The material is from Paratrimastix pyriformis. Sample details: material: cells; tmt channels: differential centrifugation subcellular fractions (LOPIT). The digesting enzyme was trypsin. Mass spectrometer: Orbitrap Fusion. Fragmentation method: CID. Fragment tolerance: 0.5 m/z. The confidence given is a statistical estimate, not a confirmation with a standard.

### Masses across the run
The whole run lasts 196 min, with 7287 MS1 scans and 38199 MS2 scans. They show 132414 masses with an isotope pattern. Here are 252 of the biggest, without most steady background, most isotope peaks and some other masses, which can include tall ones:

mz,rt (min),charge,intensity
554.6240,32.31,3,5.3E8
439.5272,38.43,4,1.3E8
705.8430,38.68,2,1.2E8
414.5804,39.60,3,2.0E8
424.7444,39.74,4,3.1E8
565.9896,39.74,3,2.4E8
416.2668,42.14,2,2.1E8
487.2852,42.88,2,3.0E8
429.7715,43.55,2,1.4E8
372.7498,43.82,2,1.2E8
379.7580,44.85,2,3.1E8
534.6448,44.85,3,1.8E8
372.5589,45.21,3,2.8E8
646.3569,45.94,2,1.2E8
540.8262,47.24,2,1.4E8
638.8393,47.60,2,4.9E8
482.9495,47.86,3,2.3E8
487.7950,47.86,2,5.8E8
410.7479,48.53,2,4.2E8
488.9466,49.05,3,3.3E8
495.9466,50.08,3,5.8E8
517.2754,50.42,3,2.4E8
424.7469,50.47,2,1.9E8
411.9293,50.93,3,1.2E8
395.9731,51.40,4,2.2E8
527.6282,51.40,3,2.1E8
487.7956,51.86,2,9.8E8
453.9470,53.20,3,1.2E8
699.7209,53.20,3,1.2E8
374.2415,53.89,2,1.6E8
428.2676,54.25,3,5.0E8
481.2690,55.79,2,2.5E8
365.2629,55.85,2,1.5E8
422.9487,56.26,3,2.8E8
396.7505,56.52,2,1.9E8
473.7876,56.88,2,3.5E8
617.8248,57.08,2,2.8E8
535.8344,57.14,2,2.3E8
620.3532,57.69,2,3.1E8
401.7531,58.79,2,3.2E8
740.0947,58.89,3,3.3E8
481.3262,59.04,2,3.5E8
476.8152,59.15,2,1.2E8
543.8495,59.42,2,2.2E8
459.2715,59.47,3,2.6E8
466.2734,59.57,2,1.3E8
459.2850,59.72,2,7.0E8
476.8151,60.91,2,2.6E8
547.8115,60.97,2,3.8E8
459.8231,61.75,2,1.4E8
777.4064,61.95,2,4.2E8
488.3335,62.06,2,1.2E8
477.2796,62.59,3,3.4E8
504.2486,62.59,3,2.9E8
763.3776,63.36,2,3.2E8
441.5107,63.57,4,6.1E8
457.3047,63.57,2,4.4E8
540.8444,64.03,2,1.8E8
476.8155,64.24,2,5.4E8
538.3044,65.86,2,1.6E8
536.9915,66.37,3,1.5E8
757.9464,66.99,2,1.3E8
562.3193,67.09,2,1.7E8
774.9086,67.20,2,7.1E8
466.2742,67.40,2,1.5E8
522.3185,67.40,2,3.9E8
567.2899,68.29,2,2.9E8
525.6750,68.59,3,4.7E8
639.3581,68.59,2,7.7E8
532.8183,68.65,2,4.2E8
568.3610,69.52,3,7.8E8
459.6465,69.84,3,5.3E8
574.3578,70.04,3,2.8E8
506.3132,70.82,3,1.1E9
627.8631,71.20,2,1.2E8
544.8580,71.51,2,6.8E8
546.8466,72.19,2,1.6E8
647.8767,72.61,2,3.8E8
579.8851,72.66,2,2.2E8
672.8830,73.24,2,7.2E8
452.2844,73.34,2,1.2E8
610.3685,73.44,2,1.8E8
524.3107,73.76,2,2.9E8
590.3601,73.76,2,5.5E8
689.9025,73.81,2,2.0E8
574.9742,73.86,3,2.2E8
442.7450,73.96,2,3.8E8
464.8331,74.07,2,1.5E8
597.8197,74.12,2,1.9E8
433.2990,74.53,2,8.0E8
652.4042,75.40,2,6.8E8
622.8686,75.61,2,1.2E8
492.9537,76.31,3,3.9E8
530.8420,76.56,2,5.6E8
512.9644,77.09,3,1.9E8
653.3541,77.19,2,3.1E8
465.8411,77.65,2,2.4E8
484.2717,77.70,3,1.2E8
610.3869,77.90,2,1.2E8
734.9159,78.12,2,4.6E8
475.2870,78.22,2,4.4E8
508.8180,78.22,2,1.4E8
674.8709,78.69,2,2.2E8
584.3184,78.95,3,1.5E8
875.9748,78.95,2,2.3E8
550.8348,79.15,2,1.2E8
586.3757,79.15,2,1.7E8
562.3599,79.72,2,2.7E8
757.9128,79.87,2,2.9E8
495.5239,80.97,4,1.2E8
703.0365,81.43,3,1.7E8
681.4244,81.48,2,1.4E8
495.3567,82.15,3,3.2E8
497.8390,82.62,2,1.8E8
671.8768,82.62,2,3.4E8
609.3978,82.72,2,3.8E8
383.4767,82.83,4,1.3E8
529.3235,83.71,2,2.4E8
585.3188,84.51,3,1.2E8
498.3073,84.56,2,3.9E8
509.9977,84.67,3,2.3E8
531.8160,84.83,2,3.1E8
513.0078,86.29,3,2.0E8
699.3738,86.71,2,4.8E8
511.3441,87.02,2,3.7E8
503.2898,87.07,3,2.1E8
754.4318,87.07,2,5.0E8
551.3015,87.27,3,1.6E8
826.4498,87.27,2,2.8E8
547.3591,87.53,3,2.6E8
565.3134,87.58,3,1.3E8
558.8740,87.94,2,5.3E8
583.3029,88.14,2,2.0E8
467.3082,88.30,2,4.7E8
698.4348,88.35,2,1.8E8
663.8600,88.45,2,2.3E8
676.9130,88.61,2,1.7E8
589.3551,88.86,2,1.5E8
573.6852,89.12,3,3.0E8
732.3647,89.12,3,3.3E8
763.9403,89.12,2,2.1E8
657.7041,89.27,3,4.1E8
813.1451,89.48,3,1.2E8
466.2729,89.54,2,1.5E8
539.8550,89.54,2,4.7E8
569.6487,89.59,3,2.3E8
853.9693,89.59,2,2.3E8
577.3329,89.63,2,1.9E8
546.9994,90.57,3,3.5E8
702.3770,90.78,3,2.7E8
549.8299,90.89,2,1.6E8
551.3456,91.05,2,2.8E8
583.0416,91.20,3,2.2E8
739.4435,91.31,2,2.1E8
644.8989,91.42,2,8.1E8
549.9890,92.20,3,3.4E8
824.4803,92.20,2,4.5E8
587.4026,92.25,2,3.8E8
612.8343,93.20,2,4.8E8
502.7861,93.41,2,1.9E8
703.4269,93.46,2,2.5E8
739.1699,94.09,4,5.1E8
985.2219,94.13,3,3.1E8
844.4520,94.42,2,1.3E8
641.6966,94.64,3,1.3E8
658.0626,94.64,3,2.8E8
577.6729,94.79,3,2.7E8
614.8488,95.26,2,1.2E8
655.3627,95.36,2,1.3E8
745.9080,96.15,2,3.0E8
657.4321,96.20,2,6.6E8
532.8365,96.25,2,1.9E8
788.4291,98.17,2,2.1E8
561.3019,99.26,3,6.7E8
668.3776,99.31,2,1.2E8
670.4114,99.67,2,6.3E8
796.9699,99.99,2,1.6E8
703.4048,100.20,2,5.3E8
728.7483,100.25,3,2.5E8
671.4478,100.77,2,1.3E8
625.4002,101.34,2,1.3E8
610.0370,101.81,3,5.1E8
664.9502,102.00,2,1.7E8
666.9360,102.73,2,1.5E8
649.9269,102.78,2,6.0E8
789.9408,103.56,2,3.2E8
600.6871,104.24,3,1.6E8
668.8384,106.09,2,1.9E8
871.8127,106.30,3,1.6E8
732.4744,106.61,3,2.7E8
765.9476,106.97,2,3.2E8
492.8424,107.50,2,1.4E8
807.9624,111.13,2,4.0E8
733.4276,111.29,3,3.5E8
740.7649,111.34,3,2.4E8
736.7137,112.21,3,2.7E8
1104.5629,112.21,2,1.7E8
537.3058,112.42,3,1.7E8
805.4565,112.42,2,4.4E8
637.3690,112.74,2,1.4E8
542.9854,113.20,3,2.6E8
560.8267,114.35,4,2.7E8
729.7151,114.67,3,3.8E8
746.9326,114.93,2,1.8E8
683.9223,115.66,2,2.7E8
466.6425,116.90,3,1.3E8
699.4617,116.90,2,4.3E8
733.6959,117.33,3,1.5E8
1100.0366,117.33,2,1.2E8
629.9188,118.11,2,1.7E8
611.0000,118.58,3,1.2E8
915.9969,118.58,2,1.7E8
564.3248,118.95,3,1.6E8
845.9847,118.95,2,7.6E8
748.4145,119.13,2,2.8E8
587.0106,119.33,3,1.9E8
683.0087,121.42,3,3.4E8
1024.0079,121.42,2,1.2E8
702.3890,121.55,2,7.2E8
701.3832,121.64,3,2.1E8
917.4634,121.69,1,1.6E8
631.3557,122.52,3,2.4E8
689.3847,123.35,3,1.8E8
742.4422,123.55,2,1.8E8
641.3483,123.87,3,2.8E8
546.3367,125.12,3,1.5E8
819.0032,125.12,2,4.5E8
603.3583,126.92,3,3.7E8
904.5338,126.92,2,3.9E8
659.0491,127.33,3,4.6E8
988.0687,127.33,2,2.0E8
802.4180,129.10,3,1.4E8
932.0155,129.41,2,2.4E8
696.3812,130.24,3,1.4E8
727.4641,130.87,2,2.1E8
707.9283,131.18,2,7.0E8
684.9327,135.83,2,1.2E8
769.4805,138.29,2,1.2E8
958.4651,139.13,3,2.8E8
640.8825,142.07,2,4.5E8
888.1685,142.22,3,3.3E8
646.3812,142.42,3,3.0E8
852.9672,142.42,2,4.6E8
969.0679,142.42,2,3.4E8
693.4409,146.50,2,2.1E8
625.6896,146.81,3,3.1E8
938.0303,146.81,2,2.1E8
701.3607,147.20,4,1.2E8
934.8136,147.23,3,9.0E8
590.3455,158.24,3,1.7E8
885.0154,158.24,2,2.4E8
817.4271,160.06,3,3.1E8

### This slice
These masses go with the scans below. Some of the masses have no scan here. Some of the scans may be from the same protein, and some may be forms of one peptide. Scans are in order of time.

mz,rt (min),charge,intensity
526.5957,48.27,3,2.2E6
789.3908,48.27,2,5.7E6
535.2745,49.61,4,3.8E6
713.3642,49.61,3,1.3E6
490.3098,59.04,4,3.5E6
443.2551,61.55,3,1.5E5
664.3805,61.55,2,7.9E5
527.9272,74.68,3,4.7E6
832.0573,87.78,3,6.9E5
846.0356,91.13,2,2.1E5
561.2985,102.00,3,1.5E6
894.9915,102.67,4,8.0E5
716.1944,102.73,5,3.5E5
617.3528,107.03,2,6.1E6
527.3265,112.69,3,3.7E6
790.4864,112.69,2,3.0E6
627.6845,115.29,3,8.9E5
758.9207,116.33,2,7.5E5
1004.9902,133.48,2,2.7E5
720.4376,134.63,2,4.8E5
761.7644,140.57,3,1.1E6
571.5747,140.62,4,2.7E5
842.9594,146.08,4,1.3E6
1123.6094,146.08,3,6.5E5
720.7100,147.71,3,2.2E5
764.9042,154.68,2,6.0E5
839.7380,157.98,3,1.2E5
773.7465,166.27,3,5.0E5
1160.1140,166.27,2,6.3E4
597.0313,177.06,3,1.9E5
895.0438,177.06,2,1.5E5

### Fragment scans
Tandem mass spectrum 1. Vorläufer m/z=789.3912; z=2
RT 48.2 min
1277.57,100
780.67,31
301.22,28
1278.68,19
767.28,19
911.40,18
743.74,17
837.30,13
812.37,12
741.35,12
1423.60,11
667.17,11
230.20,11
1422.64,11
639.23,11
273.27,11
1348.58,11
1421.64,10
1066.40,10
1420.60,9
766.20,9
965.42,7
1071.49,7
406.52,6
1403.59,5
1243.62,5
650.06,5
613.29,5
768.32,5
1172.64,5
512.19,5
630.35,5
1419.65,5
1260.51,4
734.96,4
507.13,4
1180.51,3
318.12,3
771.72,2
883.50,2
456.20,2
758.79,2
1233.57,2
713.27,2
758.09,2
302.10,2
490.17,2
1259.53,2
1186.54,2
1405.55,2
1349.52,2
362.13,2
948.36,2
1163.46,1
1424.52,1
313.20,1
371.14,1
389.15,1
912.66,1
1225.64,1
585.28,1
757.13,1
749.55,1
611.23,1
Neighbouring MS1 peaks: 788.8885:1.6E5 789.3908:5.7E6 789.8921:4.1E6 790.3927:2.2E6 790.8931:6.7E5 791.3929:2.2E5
Annotation:
y11	1277.57
precursor-H2O^2	780.67
b1	301.22
y11 13C	1278.68
b7	911.40
y7	837.30
b6	812.37
b5	741.35
y5	667.17
y11^2	639.23
a1	273.27
y9	1066.40
y6	766.20
y8	965.42
b8	1071.49
b11	1403.59
b10	1243.62
b4	613.29
b9	1172.64
b3	512.19
y11-H2O^2	630.35
y11-NH3	1260.51
y4	507.13
y10	1180.51
y2-NH3	318.12
a7	883.50
y11-H2O	1259.53
Sequence: [TMT6plex]-APNTQAVC[Carbamidomethyl]TAC[Carbamidomethyl]R
Confidence in the match: 99%
Alternative assignments: nothing close
Protein: At2g23090-like zinc-binding domain-containing protein (PAPYR_4991, A0ABQ8UNU9)

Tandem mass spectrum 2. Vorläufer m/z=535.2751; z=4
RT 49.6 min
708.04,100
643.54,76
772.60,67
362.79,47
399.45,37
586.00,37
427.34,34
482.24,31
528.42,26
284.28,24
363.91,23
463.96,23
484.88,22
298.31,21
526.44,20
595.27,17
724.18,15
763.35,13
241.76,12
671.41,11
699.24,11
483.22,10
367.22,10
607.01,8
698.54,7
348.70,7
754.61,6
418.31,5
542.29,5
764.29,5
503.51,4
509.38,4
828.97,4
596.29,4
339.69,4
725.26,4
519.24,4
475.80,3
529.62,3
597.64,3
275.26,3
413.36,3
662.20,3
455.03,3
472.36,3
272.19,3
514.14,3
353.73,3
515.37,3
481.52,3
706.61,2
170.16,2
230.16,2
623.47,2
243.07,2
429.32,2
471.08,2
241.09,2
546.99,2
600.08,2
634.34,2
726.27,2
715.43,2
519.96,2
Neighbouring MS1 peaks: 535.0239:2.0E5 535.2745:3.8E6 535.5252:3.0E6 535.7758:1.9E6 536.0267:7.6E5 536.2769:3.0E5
Annotation:
y10^2	708.04
y9^2	643.54
y11^2	772.60
b4^2	362.79
y5^2	399.45
y8^2	586.00
b5^2	427.34
b2	482.24
y7^2	528.42
y6^2	463.96
b6^2	484.88
b3^2	298.31
b3	595.27
b4	724.18
y11-H2O^2	763.35
b2^2	241.76
b9^2	671.41
b2 13C	483.22
b1	367.22
b7^2	542.29
y12^2	828.97
b3 13C	596.29
b4 13C	725.26
y2	272.19
Sequence: [TMT6plex]-HDLEEDDEEAPK[TMT6plex]PR
Confidence in the match: 99%
Alternative assignments: nothing close
Protein: U3 small nucleolar RNA-associated protein 5 (PAPYR_4432, A0ABQ8UPP3)

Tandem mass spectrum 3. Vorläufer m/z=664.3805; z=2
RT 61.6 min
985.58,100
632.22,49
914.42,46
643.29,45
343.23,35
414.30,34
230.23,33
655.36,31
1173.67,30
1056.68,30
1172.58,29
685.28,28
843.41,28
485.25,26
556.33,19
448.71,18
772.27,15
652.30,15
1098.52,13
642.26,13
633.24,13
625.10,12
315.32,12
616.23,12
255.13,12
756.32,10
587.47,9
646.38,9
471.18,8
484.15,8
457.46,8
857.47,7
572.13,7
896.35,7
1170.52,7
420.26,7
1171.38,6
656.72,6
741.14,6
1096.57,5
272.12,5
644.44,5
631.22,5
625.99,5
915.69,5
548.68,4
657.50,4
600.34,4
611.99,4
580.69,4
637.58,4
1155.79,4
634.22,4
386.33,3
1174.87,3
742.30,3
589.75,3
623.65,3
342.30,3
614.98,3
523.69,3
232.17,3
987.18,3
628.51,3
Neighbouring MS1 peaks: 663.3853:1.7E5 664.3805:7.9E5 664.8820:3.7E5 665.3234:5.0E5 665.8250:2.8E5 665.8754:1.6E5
Annotation:
y11 or b9	985.58
y10	914.42
y7	643.29
y3 or b1	343.23
b2 or y4	414.30
precursor-H2O^2	655.36
b10	1056.68
b5	685.28
y9	843.41
b3	485.25
b4	556.33
y10-H2O^2	448.71
y8	772.27
a1	315.32
y2-NH3	255.13
b6	756.32
y5	471.18
b7	857.47
y2	272.12
y7 13C	644.44
a2	386.33
Sequence: [TMT6plex]-LAAAEATGAAPR
Confidence in the match: 99%
Alternative assignments: nothing close
Protein: U3 small nucleolar RNA-associated protein 5 (PAPYR_4432, A0ABQ8UPP3)

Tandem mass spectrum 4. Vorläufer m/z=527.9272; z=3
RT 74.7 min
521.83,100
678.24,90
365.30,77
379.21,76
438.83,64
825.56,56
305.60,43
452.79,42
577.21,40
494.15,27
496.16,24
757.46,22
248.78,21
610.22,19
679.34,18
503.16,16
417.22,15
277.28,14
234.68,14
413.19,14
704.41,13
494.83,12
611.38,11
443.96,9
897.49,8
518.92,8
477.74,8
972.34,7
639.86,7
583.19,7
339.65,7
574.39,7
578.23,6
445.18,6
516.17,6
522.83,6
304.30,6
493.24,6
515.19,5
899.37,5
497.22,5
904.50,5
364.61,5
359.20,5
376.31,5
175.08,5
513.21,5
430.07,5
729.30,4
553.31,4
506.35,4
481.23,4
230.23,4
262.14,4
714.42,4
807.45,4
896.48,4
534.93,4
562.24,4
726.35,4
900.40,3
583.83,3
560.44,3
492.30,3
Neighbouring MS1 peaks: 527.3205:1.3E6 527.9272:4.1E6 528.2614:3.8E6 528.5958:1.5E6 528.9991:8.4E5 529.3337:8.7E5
Annotation:
precursor-H2O^3	521.83
y5	678.24
b5^2	379.21
b4^2	305.60
b6^2	452.79
y4	577.21
b7-H2O^2	494.15
b2	496.16
b5	757.46
b2^2	248.78
b4	610.22
y5 13C	679.34
b7^2	503.16
y3	417.22
b3^2	277.28
y6^2	413.19
b10^2	704.41
b6-H2O^2	443.96
y7-H2O^2	477.74
y7	972.34
b9^2	639.86
b8^2	583.19
y5^2	339.65
y4 13C	578.23
y8^2	515.19
b2 13C	497.22
b6	904.50
b1	359.20
y1	175.08
b3	553.31
Sequence: [TMT6plex]-EHGGFFTC[Carbamidomethyl]LER
Confidence in the match: 99%
Alternative assignments: nothing close
Protein: N-acylglucosamine 2-epimerase (PAPYR_3440, A0ABQ8UMJ9)

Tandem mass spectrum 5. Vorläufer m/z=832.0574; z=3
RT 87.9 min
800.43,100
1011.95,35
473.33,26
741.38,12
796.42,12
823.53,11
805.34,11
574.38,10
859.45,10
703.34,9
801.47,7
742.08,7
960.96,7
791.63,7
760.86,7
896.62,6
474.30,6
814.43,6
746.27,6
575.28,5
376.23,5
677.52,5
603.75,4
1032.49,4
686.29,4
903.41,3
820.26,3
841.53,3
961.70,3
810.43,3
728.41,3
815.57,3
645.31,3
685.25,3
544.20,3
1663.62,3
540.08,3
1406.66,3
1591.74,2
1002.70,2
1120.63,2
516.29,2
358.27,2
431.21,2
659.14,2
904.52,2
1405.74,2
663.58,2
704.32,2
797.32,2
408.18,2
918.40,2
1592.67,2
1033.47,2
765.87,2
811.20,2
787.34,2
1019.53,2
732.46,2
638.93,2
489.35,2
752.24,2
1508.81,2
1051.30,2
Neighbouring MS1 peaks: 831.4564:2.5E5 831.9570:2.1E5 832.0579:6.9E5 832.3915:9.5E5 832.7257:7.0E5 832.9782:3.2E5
Annotation:
y2	473.33
y12^2 or b12^2	796.42
y3	574.38
y4 or b10^2	703.34
b15^2	960.96
b11^2	760.86
b14^2	896.62
y2 13C	474.30
y5-H2O	814.43
y1	376.23
b7	1032.49
y5-H2O 13C	815.57
b10	1405.74
y14^2	918.40
b7 13C	1033.47
b2	489.35
Sequence: [TMT6plex]-QMGLDEEDEEDAAEETPK[TMT6plex]
Confidence in the match: 99%
Alternative assignments: nothing close
Protein: U3 small nucleolar RNA-associated protein 5 (PAPYR_4432, A0ABQ8UPP3)

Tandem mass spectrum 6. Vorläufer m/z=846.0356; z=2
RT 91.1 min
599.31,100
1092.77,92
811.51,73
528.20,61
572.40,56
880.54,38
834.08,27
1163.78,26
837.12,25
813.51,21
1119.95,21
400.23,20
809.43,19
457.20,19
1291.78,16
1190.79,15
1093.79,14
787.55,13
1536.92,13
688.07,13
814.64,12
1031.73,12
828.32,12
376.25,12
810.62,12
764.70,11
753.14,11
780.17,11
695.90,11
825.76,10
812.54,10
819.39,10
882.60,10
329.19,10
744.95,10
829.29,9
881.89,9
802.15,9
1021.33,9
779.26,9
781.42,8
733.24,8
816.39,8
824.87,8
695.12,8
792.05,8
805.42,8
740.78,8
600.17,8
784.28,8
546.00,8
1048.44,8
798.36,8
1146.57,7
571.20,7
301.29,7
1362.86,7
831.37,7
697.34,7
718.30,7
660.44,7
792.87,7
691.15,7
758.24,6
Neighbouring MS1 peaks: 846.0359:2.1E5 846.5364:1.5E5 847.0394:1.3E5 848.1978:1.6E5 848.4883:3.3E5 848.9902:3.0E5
Annotation:
b5	599.31
y9	1092.77
y6	811.51
b4	528.20
y3	572.40
b8	880.54
y10	1163.78
precursor-H2O^2	837.12
b2	400.23
b7	809.43
b3	457.20
y12	1291.78
y9 13C	1093.79
y1	376.25
b7 13C	810.62
y6 13C	812.54
y7	882.60
b1	329.19
b5 13C	600.17
b10	1048.44
y10-NH3	1146.57
a5	571.20
a1	301.29
y13	1362.86
y5-NH3	697.34
Sequence: [TMT6plex]-VAGAAPIAPAAPVK[TMT6plex]
Confidence in the match: 99%
Alternative assignments: nothing close
Protein: U3 small nucleolar RNA-associated protein 5 (PAPYR_4432, A0ABQ8UPP3)

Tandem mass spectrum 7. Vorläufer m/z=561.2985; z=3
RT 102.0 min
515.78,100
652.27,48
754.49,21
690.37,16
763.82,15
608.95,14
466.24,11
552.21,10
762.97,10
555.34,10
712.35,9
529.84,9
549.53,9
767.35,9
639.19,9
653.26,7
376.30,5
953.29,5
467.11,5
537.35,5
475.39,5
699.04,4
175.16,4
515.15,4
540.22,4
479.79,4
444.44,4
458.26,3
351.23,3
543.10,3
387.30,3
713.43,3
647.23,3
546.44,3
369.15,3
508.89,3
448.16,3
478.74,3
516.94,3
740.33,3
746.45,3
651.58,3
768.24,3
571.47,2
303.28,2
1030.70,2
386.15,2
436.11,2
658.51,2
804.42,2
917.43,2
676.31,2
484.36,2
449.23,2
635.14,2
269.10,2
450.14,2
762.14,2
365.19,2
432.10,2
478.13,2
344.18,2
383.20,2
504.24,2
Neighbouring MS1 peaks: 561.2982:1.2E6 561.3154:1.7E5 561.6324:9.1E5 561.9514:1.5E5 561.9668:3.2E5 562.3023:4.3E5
Annotation:
b6^2	515.78
y4	652.27
b9^2	754.49
b8^2	690.37
b7^2	608.95
y3	466.24
precursor-H2O^3	555.34
b4-NH3	712.35
y5	767.35
y4 13C	653.26
y3 13C	467.11
y1	175.16
b5^2	458.26
b4-NH3 13C	713.43
y5 13C	768.24
y2	303.28
b6	1030.70
Sequence: [TMT6plex]-RPVFWDWYQR
Confidence in the match: 99%
Alternative assignments: nothing close
Protein: N-acylglucosamine 2-epimerase (PAPYR_3440, A0ABQ8UMJ9)

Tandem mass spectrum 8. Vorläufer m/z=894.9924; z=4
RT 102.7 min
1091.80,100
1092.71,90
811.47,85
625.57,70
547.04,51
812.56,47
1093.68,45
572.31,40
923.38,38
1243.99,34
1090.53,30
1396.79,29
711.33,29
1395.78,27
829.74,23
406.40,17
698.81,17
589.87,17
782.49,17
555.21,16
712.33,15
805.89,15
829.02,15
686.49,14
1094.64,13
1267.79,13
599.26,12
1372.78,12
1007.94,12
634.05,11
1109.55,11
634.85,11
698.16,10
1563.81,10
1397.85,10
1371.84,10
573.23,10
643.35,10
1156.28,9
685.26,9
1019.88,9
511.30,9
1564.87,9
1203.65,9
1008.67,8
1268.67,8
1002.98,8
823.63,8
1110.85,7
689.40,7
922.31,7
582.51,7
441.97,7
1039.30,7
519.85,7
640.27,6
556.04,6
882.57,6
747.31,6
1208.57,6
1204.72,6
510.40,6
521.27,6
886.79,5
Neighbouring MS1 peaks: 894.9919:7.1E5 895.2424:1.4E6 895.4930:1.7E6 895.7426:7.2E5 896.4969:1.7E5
Against scan 6, this peptide measures about 1885.88 Da heavier. Shared peaks include scan 6's y3, y6 and y7.
Annotation:
y21^2	1091.80
y6	811.47
y9^2	547.04
y6 13C	812.56
y3	572.31
b12 13C	1396.79
b5	711.33
b12	1395.78
y6^2	406.40
b9^2 or y3-NH3	555.21
b5 13C	712.33
b18^2 or y19^2	1007.94
b9	1109.55
b14	1563.81
y3 13C	573.23
y4	643.35
b14 13C	1564.87
y10^2	582.51
y7^2	441.97
b8^2	519.85
b4	640.27
y7	882.57
Sequence: [TMT6plex]-GPQQAPTEASAQPAPEQPTVAGAAPIAPAAPVK[TMT6plex]
Confidence in the match: 90%
Alternative assignments: nothing close
Protein: U3 small nucleolar RNA-associated protein 5 (PAPYR_4432, A0ABQ8UPP3)

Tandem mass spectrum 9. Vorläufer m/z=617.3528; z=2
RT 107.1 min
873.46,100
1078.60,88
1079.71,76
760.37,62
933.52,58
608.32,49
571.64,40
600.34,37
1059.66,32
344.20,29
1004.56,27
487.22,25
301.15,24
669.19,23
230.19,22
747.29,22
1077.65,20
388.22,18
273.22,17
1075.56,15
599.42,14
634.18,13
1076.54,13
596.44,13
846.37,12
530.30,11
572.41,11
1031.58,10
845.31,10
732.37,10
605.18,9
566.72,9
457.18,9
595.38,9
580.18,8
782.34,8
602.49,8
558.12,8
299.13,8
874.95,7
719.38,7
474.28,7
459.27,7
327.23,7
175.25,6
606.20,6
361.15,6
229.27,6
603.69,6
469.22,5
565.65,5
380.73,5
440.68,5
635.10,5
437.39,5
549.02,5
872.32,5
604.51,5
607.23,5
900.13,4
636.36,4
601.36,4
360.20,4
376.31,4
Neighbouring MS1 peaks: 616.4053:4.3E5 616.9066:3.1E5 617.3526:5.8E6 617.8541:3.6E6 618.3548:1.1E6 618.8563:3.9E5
Annotation:
b6	873.46
b5	760.37
y7	933.52
precursor-H2O^2	608.32
b4	600.34
b7	1059.66
y2-NH3	344.20
b3	487.22
b1	301.15
y5	747.29
b2	388.22
a1	273.22
y4	634.18
y6	846.37
a7	1031.58
a5	732.37
y3-NH3	457.18
y3	474.28
a3	459.27
y2	361.15
b3-H2O	469.22
y4 13C	635.10
b4 13C	601.36
a2	360.20
Sequence: [TMT6plex]-ASVLC[Carbamidomethyl]IWR
Confidence in the match: 99%
Alternative assignments: nothing close
Protein: U3 small nucleolar RNA-associated protein 5 (PAPYR_4432, A0ABQ8UPP3)

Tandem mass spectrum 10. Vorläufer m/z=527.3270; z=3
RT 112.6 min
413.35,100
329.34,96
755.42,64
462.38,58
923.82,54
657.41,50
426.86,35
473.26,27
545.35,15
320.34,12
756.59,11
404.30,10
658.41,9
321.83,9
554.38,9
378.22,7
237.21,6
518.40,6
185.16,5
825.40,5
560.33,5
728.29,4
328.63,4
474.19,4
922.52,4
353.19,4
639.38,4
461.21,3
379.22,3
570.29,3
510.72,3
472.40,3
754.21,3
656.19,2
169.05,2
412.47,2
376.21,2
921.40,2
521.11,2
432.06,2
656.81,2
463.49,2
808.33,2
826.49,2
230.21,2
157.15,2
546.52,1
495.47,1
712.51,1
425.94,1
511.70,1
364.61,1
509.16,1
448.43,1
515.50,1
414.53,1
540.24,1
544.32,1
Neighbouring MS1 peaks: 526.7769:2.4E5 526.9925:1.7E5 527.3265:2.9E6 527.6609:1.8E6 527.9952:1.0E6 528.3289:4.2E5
Annotation:
y6^2	413.35
y4^2	329.34
b5	755.42
b7^2	462.38
y4	657.41
b6^2	426.86
y2	473.26
b3 or b9-H2O^2	545.35
y4-H2O^2	320.34
b5 13C	756.59
a2 or y6-H2O^2	404.30
y4 13C	658.41
b4^2	321.83
b9^2	554.38
b5^2	378.22
y2^2	237.21
y8^2	518.40
y6	825.40
y3	560.33
y5	728.29
y2 13C	474.19
y4-H2O	639.38
b8^2	510.72
y1	376.21
y6 13C	826.49
Sequence: [TMT6plex]-MAIPLPAPSPK[TMT6plex]
Confidence in the match: 99%
Alternative assignments: nothing close
Protein: U3 small nucleolar RNA-associated protein 5 (PAPYR_4432, A0ABQ8UPP3)

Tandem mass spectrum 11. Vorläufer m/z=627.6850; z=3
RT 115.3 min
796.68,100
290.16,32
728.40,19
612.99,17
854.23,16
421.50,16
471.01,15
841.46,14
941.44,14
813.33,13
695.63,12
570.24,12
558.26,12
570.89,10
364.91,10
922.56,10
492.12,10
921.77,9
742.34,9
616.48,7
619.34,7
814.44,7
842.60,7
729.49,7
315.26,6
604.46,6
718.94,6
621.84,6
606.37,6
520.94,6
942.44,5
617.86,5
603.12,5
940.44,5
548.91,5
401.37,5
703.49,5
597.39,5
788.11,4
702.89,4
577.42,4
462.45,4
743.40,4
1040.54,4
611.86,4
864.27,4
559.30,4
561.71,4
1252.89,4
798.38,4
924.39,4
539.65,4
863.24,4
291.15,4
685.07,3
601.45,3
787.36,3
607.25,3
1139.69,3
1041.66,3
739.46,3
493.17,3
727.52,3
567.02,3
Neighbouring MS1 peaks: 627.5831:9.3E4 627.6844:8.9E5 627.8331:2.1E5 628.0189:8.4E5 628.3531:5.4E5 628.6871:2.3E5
Annotation:
b13^2	796.68
y2	290.16
b5	728.40
b14^2	854.23
b6^2	421.50
b7^2 or y8^2	471.01
b6	841.46
y8	941.44
y7	813.33
b11^2	695.63
b9^2	570.24
b3	558.26
b5^2	364.91
b7-H2O	922.56
y4	492.12
y6	742.34
y7 13C	814.44
b6 13C	842.60
b5 13C	729.49
y9^2	520.94
y8 13C	942.44
y10^2	577.42
y6 13C	743.40
y9	1040.54
b3 13C	559.30
y8-NH3	924.39
b9	1139.69
y9 13C	1041.66
y4 13C	493.17
Sequence: [TMT6plex]-SLQAVLVQALHSDDR
Confidence in the match: 99%
Alternative assignments: nothing close
Protein: U3 small nucleolar RNA-associated protein 5 (PAPYR_4432, A0ABQ8UPP3)

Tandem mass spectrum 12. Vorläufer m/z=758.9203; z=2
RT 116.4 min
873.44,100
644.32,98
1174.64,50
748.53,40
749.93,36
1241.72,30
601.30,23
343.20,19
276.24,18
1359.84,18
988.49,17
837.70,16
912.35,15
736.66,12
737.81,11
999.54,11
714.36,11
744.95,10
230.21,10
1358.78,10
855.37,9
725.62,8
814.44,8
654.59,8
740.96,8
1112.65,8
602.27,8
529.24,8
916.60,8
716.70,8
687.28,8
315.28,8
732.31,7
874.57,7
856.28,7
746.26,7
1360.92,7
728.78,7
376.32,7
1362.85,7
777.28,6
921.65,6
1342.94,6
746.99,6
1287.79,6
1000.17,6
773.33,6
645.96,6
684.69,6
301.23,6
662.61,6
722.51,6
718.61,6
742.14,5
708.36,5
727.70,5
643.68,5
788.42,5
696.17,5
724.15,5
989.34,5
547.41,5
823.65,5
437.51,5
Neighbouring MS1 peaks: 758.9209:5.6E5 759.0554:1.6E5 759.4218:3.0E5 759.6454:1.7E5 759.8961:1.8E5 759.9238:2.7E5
Annotation:
y8	873.44
b3	644.32
y10	1174.64
precursor-H2O^2	749.93
b9	1241.72
b1	343.20
y2	276.24
y9	988.49
b7	999.54
y8-H2O	855.37
b5	814.44
b8	1112.65
b2	529.24
a1	315.28
y8 13C	874.57
y9 13C	989.34
Sequence: [TMT6plex]-IWDIGGQLETR
Confidence in the match: 99%
Alternative assignments: nothing close
Protein: ADP-ribosylation factor (PAPYR_10633, A0ABQ8U7B7)

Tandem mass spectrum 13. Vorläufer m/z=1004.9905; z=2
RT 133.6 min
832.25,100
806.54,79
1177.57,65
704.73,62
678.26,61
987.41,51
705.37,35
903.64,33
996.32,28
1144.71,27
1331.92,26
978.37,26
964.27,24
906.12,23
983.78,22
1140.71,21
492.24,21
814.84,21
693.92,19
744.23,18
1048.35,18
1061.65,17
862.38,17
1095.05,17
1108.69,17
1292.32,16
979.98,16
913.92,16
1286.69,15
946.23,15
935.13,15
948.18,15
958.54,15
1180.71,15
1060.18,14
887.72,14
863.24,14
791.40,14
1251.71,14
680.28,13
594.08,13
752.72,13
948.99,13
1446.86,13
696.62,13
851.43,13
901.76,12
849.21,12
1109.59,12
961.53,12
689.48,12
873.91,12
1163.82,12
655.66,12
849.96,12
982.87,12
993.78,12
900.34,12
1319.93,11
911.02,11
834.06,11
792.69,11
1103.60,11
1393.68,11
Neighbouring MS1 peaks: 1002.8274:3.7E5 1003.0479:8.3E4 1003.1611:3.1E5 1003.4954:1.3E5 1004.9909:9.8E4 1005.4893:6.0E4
Annotation: -
Sequence: unidentified

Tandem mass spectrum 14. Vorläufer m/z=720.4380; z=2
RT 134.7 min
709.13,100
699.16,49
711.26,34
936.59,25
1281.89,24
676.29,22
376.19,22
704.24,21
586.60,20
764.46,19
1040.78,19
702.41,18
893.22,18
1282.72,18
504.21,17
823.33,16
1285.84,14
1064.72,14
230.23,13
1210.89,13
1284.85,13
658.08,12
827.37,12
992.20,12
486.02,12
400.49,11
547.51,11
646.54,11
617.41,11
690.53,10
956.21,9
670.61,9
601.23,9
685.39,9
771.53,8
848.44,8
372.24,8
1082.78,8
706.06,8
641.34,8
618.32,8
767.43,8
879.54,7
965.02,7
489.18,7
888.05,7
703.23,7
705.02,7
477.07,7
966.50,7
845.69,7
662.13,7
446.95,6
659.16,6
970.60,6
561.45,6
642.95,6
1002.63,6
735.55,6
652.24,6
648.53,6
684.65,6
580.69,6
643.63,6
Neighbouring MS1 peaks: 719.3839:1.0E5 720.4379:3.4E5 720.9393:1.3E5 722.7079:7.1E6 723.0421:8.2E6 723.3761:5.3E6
Annotation:
precursor-H2O^2	711.26
b6	936.59
b4	676.29
y1	376.19
y4	764.46
y2	504.21
b5	823.33
y3	617.41
a2	372.24
Sequence: [TMT6plex]-GLFEFLQK[TMT6plex]
Confidence in the match: 99%
Alternative assignments: nothing close
Protein: CrcB-like protein (PAPYR_7835, A0ABQ8UG16)

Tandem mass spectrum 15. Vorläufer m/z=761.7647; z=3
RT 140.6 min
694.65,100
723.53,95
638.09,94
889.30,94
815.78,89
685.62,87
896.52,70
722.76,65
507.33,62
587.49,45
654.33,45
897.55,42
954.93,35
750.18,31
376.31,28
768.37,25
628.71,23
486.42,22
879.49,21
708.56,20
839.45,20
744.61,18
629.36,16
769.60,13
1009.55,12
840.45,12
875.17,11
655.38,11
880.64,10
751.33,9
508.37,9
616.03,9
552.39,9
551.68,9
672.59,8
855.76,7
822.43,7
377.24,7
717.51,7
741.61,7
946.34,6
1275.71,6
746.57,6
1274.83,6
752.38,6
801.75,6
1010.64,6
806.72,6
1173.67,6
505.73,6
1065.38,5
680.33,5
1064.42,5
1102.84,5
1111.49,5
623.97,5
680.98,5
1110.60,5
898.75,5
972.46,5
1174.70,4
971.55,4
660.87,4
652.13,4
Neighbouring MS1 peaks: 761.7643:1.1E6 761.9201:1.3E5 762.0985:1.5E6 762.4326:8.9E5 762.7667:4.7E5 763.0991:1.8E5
Annotation:
b10^2	694.65
b9^2	638.09
b14^2	889.30
b13^2	815.78
b10-H2O^2	685.62
y6	896.52
b11^2	722.76
y2	507.33
b8^2	587.49
y3	654.33
y6 13C	897.55
b15^2	954.93
y1	376.31
y4	768.37
b6^2	486.42
y6-NH3	879.49
y5	839.45
y7	1009.55
y5 13C	840.45
y3 13C	655.38
y6-NH3 13C	880.64
y2 13C	508.37
b7^2	551.68
y5-NH3	822.43
y1 13C	377.24
b9	1274.83
y7 13C	1010.64
b8	1173.67
y8	1110.60
b8 13C	1174.70
b6	971.55
Sequence: [TMT6plex]-RPVFLEMATLGANFMK[TMT6plex]
Confidence in the match: 99%
Alternative assignments: nothing close
Protein: N-acylglucosamine 2-epimerase (PAPYR_3440, A0ABQ8UMJ9)

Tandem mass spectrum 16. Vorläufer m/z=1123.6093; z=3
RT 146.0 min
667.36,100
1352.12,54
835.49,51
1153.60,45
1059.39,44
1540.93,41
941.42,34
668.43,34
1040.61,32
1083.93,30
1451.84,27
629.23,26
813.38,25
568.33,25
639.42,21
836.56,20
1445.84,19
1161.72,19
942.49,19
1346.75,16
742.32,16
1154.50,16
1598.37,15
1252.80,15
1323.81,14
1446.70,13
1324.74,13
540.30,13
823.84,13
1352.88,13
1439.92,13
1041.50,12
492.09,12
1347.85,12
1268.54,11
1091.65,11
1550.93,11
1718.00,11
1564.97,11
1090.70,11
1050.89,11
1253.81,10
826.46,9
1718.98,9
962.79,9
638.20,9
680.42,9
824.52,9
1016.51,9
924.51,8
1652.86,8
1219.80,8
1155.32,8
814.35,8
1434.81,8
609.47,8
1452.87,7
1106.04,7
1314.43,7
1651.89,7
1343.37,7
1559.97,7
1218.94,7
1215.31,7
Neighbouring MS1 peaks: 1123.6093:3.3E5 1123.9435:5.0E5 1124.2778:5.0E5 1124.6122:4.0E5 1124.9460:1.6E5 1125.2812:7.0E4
Relative to scan 11, the neutral mass is about 1487.77 Da heavier. Recurring here: that scan's y4, y6, y7, y8 and y9. Shifted by that mass, divided by the ion's charge: that scan's b9^2 to 1314.43 (b27^2 here).
Annotation:
b5	667.36
y28^2	1352.12
b7	835.49
y10	1153.60
b22^2	1059.39
y8	941.42
b5 13C	668.43
y9	1040.61
y13	1451.84
y5	629.23
y7	813.38
b4	568.33
a5	639.42
b7 13C	836.56
b15	1445.84
b11	1161.72
y8 13C	942.49
b14	1346.75
y6	742.32
y10 13C	1154.50
y11	1252.80
y12	1323.81
b15 13C	1446.70
y12 13C	1324.74
b17^2	823.84
y9 13C	1041.50
y4	492.09
b14 13C	1347.85
b18	1718.00
y14	1564.97
b10	1090.70
y11 13C	1253.81
y15^2	826.46
b18 13C	1718.98
y18^2	962.79
y8-NH3	924.51
y15 13C	1652.86
y7 13C	814.35
y13-NH3	1434.81
y13 13C	1452.87
b27^2	1314.43
y15	1651.89
b16	1559.97
Sequence: [TMT6plex]-AGPLVPAPSAAGGAVNSASLQAVLVQALHSDDR
Confidence in the match: 99%
Alternative assignments: nothing close
Protein: U3 small nucleolar RNA-associated protein 5 (PAPYR_4432, A0ABQ8UPP3)

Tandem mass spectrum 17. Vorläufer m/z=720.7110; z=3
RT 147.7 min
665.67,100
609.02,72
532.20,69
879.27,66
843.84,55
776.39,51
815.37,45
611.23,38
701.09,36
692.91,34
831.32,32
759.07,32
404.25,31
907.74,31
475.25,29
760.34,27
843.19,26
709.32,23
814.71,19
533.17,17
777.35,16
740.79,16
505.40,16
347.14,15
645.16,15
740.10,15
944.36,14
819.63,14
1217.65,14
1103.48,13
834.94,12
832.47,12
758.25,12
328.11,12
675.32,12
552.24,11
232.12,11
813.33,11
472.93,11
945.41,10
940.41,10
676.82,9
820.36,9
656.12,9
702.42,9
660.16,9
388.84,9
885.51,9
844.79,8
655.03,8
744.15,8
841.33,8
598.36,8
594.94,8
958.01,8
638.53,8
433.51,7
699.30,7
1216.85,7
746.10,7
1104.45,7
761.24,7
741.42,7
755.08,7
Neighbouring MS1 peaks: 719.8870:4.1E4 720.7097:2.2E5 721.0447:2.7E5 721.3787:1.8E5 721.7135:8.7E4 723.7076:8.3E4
Annotation:
b10^2	665.67
b9^2	609.02
y6	532.20
b15^2	879.27
b14^2	843.84
b5	776.39
b13^2	815.37
b11^2	701.09
y14^2	692.91
y9	831.32
y4	404.25
b16^2	907.74
y5	475.25
y8	760.34
y6 13C	533.17
b5 13C	777.35
y3	347.14
y7	645.16
y10	944.36
b8	1103.48
y9 13C	832.47
b4	675.32
y2	232.12
y9-H2O	813.33
y10^2	472.93
y10 13C	945.41
b5^2	388.84
b8 13C	1104.45
y8 13C	761.24
Sequence: [TMT6plex]-FAQVTPDDIIADLGAGDGR
Confidence in the match: 99%
Alternative assignments: nothing close
Protein: Methyltransferase domain-containing protein (PAPYR_7187, A0ABQ8UDL6)

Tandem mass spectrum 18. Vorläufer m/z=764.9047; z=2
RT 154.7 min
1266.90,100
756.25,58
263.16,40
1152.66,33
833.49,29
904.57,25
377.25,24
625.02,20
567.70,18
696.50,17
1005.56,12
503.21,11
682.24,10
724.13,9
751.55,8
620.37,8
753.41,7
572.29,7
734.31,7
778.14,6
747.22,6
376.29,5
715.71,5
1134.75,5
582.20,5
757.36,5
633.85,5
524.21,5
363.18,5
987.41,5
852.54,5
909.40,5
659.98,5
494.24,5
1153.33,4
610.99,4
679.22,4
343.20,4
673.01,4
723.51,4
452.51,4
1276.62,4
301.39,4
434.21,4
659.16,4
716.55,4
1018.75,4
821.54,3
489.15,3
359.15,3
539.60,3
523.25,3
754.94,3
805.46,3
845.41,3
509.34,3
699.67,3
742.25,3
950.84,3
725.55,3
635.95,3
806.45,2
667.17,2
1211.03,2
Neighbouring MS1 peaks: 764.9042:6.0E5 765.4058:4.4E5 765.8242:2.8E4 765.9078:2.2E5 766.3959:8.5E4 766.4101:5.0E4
Annotation:
precursor-H2O^2	756.25
y2	263.16
b10	1152.66
b7	833.49
b8	904.57
y3	377.25
y6	696.50
b9	1005.56
b4	620.37
y4	524.21
y8	852.54
y9	909.40
y3-H2O	359.15
a7	805.46
Sequence: [TMT6plex]-ATAFGGVATFNPF
Confidence in the match: 99%
Alternative assignments: nothing close
Protein: CN hydrolase domain-containing protein (PAPYR_8887, A0ABQ8U9Q8)

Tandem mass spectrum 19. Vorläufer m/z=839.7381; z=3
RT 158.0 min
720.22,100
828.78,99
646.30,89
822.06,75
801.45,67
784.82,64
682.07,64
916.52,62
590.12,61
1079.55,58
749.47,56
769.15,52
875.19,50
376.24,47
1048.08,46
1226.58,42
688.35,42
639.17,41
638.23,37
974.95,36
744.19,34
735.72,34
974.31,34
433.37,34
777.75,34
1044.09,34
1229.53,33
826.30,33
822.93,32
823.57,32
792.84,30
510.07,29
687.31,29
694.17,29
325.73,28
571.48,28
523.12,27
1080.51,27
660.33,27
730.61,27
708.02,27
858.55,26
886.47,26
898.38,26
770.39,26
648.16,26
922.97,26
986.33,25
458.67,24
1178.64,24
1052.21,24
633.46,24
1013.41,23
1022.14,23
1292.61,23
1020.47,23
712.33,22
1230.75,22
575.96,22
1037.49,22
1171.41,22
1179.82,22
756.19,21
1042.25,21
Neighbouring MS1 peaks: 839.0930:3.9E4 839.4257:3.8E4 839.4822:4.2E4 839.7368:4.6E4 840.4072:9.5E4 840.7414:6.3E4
Annotation:
b11^2	720.22
b10^2	646.30
b12^2	801.45
y11^2	784.82
y5	916.52
b9^2	590.12
y6	1079.55
y4	769.15
b13^2	875.19
y1	376.24
y7	1226.58
y3	638.23
y2	523.12
y6 13C	1080.51
y5-H2O	898.38
y5^2	458.67
b9	1178.64
b9 13C	1179.82
Sequence: [TMT6plex]-FGWDSQNGGIFYFMDM[Oxidation]K[TMT6plex]
Confidence in the match: 95%
Alternative assignments: nothing close
Protein: N-acylglucosamine 2-epimerase (PAPYR_3440, A0ABQ8UMJ9)

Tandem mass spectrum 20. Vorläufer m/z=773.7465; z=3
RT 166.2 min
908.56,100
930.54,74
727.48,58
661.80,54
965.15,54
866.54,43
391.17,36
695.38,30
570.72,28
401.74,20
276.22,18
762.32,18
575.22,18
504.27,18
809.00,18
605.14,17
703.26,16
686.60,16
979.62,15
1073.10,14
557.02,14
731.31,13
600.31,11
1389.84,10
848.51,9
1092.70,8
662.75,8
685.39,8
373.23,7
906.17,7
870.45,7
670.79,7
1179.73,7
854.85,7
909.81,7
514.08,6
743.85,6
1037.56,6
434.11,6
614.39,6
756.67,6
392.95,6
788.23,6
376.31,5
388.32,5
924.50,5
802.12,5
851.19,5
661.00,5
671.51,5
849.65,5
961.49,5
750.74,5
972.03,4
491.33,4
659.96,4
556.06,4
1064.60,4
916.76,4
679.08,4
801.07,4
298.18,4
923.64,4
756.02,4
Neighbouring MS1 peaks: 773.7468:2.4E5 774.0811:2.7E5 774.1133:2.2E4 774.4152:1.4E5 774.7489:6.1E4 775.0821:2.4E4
Annotation:
b15^2	908.56
b7	930.54
b12^2	727.48
b11-H2O^2	661.80
b16^2	965.15
y7	866.54
y3	391.17
y12^2	695.38
b9^2	570.72
b6^2	401.74
y2	276.22
y5	575.22
y4	504.27
b13^2	809.00
y6	703.26
y12-H2O^2	686.60
y8	979.62
b18^2	1073.10
b5	731.31
b4	600.31
y12	1389.84
y7-H2O	848.51
y9	1092.70
y6-H2O	685.39
y3-H2O	373.23
b11^2	670.79
y10	1179.73
b10^2	614.39
b2	388.32
y7-H2O 13C	849.65
y8-H2O	961.49
Sequence: [TMT6plex]-SAPDMAQPLSLLYQALDTR
Confidence in the match: 99%
Alternative assignments: nothing close
Protein: U3 small nucleolar RNA-associated protein 5 (PAPYR_4432, A0ABQ8UPP3)

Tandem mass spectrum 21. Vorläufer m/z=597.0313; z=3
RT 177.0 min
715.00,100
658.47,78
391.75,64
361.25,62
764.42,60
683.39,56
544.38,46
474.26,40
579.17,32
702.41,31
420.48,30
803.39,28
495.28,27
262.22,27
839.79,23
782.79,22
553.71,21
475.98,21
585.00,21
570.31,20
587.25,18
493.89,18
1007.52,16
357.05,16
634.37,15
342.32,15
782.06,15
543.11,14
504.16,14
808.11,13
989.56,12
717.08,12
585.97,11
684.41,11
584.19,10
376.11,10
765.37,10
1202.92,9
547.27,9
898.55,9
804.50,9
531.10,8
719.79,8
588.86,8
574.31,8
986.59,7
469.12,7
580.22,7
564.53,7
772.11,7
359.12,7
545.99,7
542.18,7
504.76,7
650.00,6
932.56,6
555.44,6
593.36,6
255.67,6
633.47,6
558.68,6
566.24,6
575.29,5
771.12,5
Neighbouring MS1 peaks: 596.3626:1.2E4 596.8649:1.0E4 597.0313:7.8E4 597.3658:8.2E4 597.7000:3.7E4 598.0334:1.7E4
Annotation:
b11^2	715.00
b10^2	658.47
b5^2	391.75
y3	361.25
b12^2	764.42
b4	683.39
b8^2	544.38
y4	474.26
y6	702.41
b6^2	420.48
y7	803.39
y9-H2O^2	495.28
y2	262.22
y10^2	553.71
y8^2	475.98
b3	570.31
y5	587.25
b7^2	493.89
y9	1007.52
b4^2	342.32
y9^2	504.16
b13^2	808.11
y9-H2O	989.56
y7 13C	804.50
b7	986.59
y8-H2O	932.56
Sequence: [TMT6plex]-INLLVGFTDILVSR
Confidence in the match: 99%
Alternative assignments: nothing close
Protein: CN hydrolase domain-containing protein (PAPYR_8887, A0ABQ8U9Q8)

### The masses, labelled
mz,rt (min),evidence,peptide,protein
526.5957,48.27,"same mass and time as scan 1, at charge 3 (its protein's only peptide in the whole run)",[TMT6plex]-APNTQAVC[Carbamidomethyl]TAC[Carbamidomethyl]R,At2g23090-like zinc-binding domain-containing protein (A0ABQ8UNU9) (rests on one peptide)
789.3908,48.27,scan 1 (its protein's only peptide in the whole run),[TMT6plex]-APNTQAVC[Carbamidomethyl]TAC[Carbamidomethyl]R,At2g23090-like zinc-binding domain-containing protein (A0ABQ8UNU9) (rests on one peptide)
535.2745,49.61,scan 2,[TMT6plex]-HDLEEDDEEAPK[TMT6plex]PR,U3 small nucleolar RNA-associated protein 5 (A0ABQ8UPP3)
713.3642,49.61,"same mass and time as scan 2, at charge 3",[TMT6plex]-HDLEEDDEEAPK[TMT6plex]PR,U3 small nucleolar RNA-associated protein 5 (A0ABQ8UPP3)
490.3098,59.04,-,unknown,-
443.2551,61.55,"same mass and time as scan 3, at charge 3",[TMT6plex]-LAAAEATGAAPR,U3 small nucleolar RNA-associated protein 5 (A0ABQ8UPP3)
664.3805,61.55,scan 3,[TMT6plex]-LAAAEATGAAPR,U3 small nucleolar RNA-associated protein 5 (A0ABQ8UPP3)
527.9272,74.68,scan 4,[TMT6plex]-EHGGFFTC[Carbamidomethyl]LER,N-acylglucosamine 2-epimerase (A0ABQ8UMJ9)
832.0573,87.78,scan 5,[TMT6plex]-QMGLDEEDEEDAAEETPK[TMT6plex],U3 small nucleolar RNA-associated protein 5 (A0ABQ8UPP3)
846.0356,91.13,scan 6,[TMT6plex]-VAGAAPIAPAAPVK[TMT6plex],U3 small nucleolar RNA-associated protein 5 (A0ABQ8UPP3)
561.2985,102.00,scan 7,[TMT6plex]-RPVFWDWYQR,N-acylglucosamine 2-epimerase (A0ABQ8UMJ9)
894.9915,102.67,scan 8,[TMT6plex]-GPQQAPTEASAQPAPEQPTVAGAAPIAPAAPVK[TMT6plex],U3 small nucleolar RNA-associated protein 5 (A0ABQ8UPP3)
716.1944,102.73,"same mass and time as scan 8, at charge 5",[TMT6plex]-GPQQAPTEASAQPAPEQPTVAGAAPIAPAAPVK[TMT6plex],U3 small nucleolar RNA-associated protein 5 (A0ABQ8UPP3)
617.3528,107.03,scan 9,[TMT6plex]-ASVLC[Carbamidomethyl]IWR,U3 small nucleolar RNA-associated protein 5 (A0ABQ8UPP3)
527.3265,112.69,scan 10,[TMT6plex]-MAIPLPAPSPK[TMT6plex],U3 small nucleolar RNA-associated protein 5 (A0ABQ8UPP3)
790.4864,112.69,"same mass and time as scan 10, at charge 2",[TMT6plex]-MAIPLPAPSPK[TMT6plex],U3 small nucleolar RNA-associated protein 5 (A0ABQ8UPP3)
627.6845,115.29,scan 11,[TMT6plex]-SLQAVLVQALHSDDR,U3 small nucleolar RNA-associated protein 5 (A0ABQ8UPP3)
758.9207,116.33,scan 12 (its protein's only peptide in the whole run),[TMT6plex]-IWDIGGQLETR,ADP-ribosylation factor (A0ABQ8U7B7) (rests on one peptide)
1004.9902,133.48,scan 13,unknown,-
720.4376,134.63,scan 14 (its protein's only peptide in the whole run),[TMT6plex]-GLFEFLQK[TMT6plex],CrcB-like protein (A0ABQ8UG16) (rests on one peptide)
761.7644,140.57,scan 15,[TMT6plex]-RPVFLEMATLGANFMK[TMT6plex],N-acylglucosamine 2-epimerase (A0ABQ8UMJ9)
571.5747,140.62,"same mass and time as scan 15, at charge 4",[TMT6plex]-RPVFLEMATLGANFMK[TMT6plex],N-acylglucosamine 2-epimerase (A0ABQ8UMJ9)
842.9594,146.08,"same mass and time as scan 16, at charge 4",[TMT6plex]-AGPLVPAPSAAGGAVNSASLQAVLVQALHSDDR,U3 small nucleolar RNA-associated protein 5 (A0ABQ8UPP3)
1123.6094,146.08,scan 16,[TMT6plex]-AGPLVPAPSAAGGAVNSASLQAVLVQALHSDDR,U3 small nucleolar RNA-associated protein 5 (A0ABQ8UPP3)
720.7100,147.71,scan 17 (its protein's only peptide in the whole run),[TMT6plex]-FAQVTPDDIIADLGAGDGR,Methyltransferase domain-containing protein (A0ABQ8UDL6) (rests on one peptide)
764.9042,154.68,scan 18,[TMT6plex]-ATAFGGVATFNPF,CN hydrolase domain-containing protein (A0ABQ8U9Q8)
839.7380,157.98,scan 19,[TMT6plex]-FGWDSQNGGIFYFMDM[Oxidation]K[TMT6plex],N-acylglucosamine 2-epimerase (A0ABQ8UMJ9)
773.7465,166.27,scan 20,[TMT6plex]-SAPDMAQPLSLLYQALDTR,U3 small nucleolar RNA-associated protein 5 (A0ABQ8UPP3)
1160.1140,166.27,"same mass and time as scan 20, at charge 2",[TMT6plex]-SAPDMAQPLSLLYQALDTR,U3 small nucleolar RNA-associated protein 5 (A0ABQ8UPP3)
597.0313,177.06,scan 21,[TMT6plex]-INLLVGFTDILVSR,CN hydrolase domain-containing protein (A0ABQ8U9Q8)
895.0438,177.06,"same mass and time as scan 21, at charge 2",[TMT6plex]-INLLVGFTDILVSR,CN hydrolase domain-containing protein (A0ABQ8U9Q8)

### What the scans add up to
- Scans 2, 3, 5, 6, 8, 9, 10, 11, 16 and 20: 10 peptides of U3 small nucleolar RNA-associated protein 5 (PAPYR_4432, A0ABQ8UPP3). These scans cover residues 236-243, 390-401, 413-478, 543-561, 713-723, 754-767 and 809-826 of its 883 residues.
- Scans 4, 7, 15 and 19: 4 peptides of N-acylglucosamine 2-epimerase (PAPYR_3440, A0ABQ8UMJ9). These scans cover residues 45-55, 86-101, 311-327 and 360-369 of its 430 residues.
- Scans 18 and 21: 2 peptides of CN hydrolase domain-containing protein (PAPYR_8887, A0ABQ8U9Q8). These scans cover residues 378-391 and 522-534 of its 615 residues.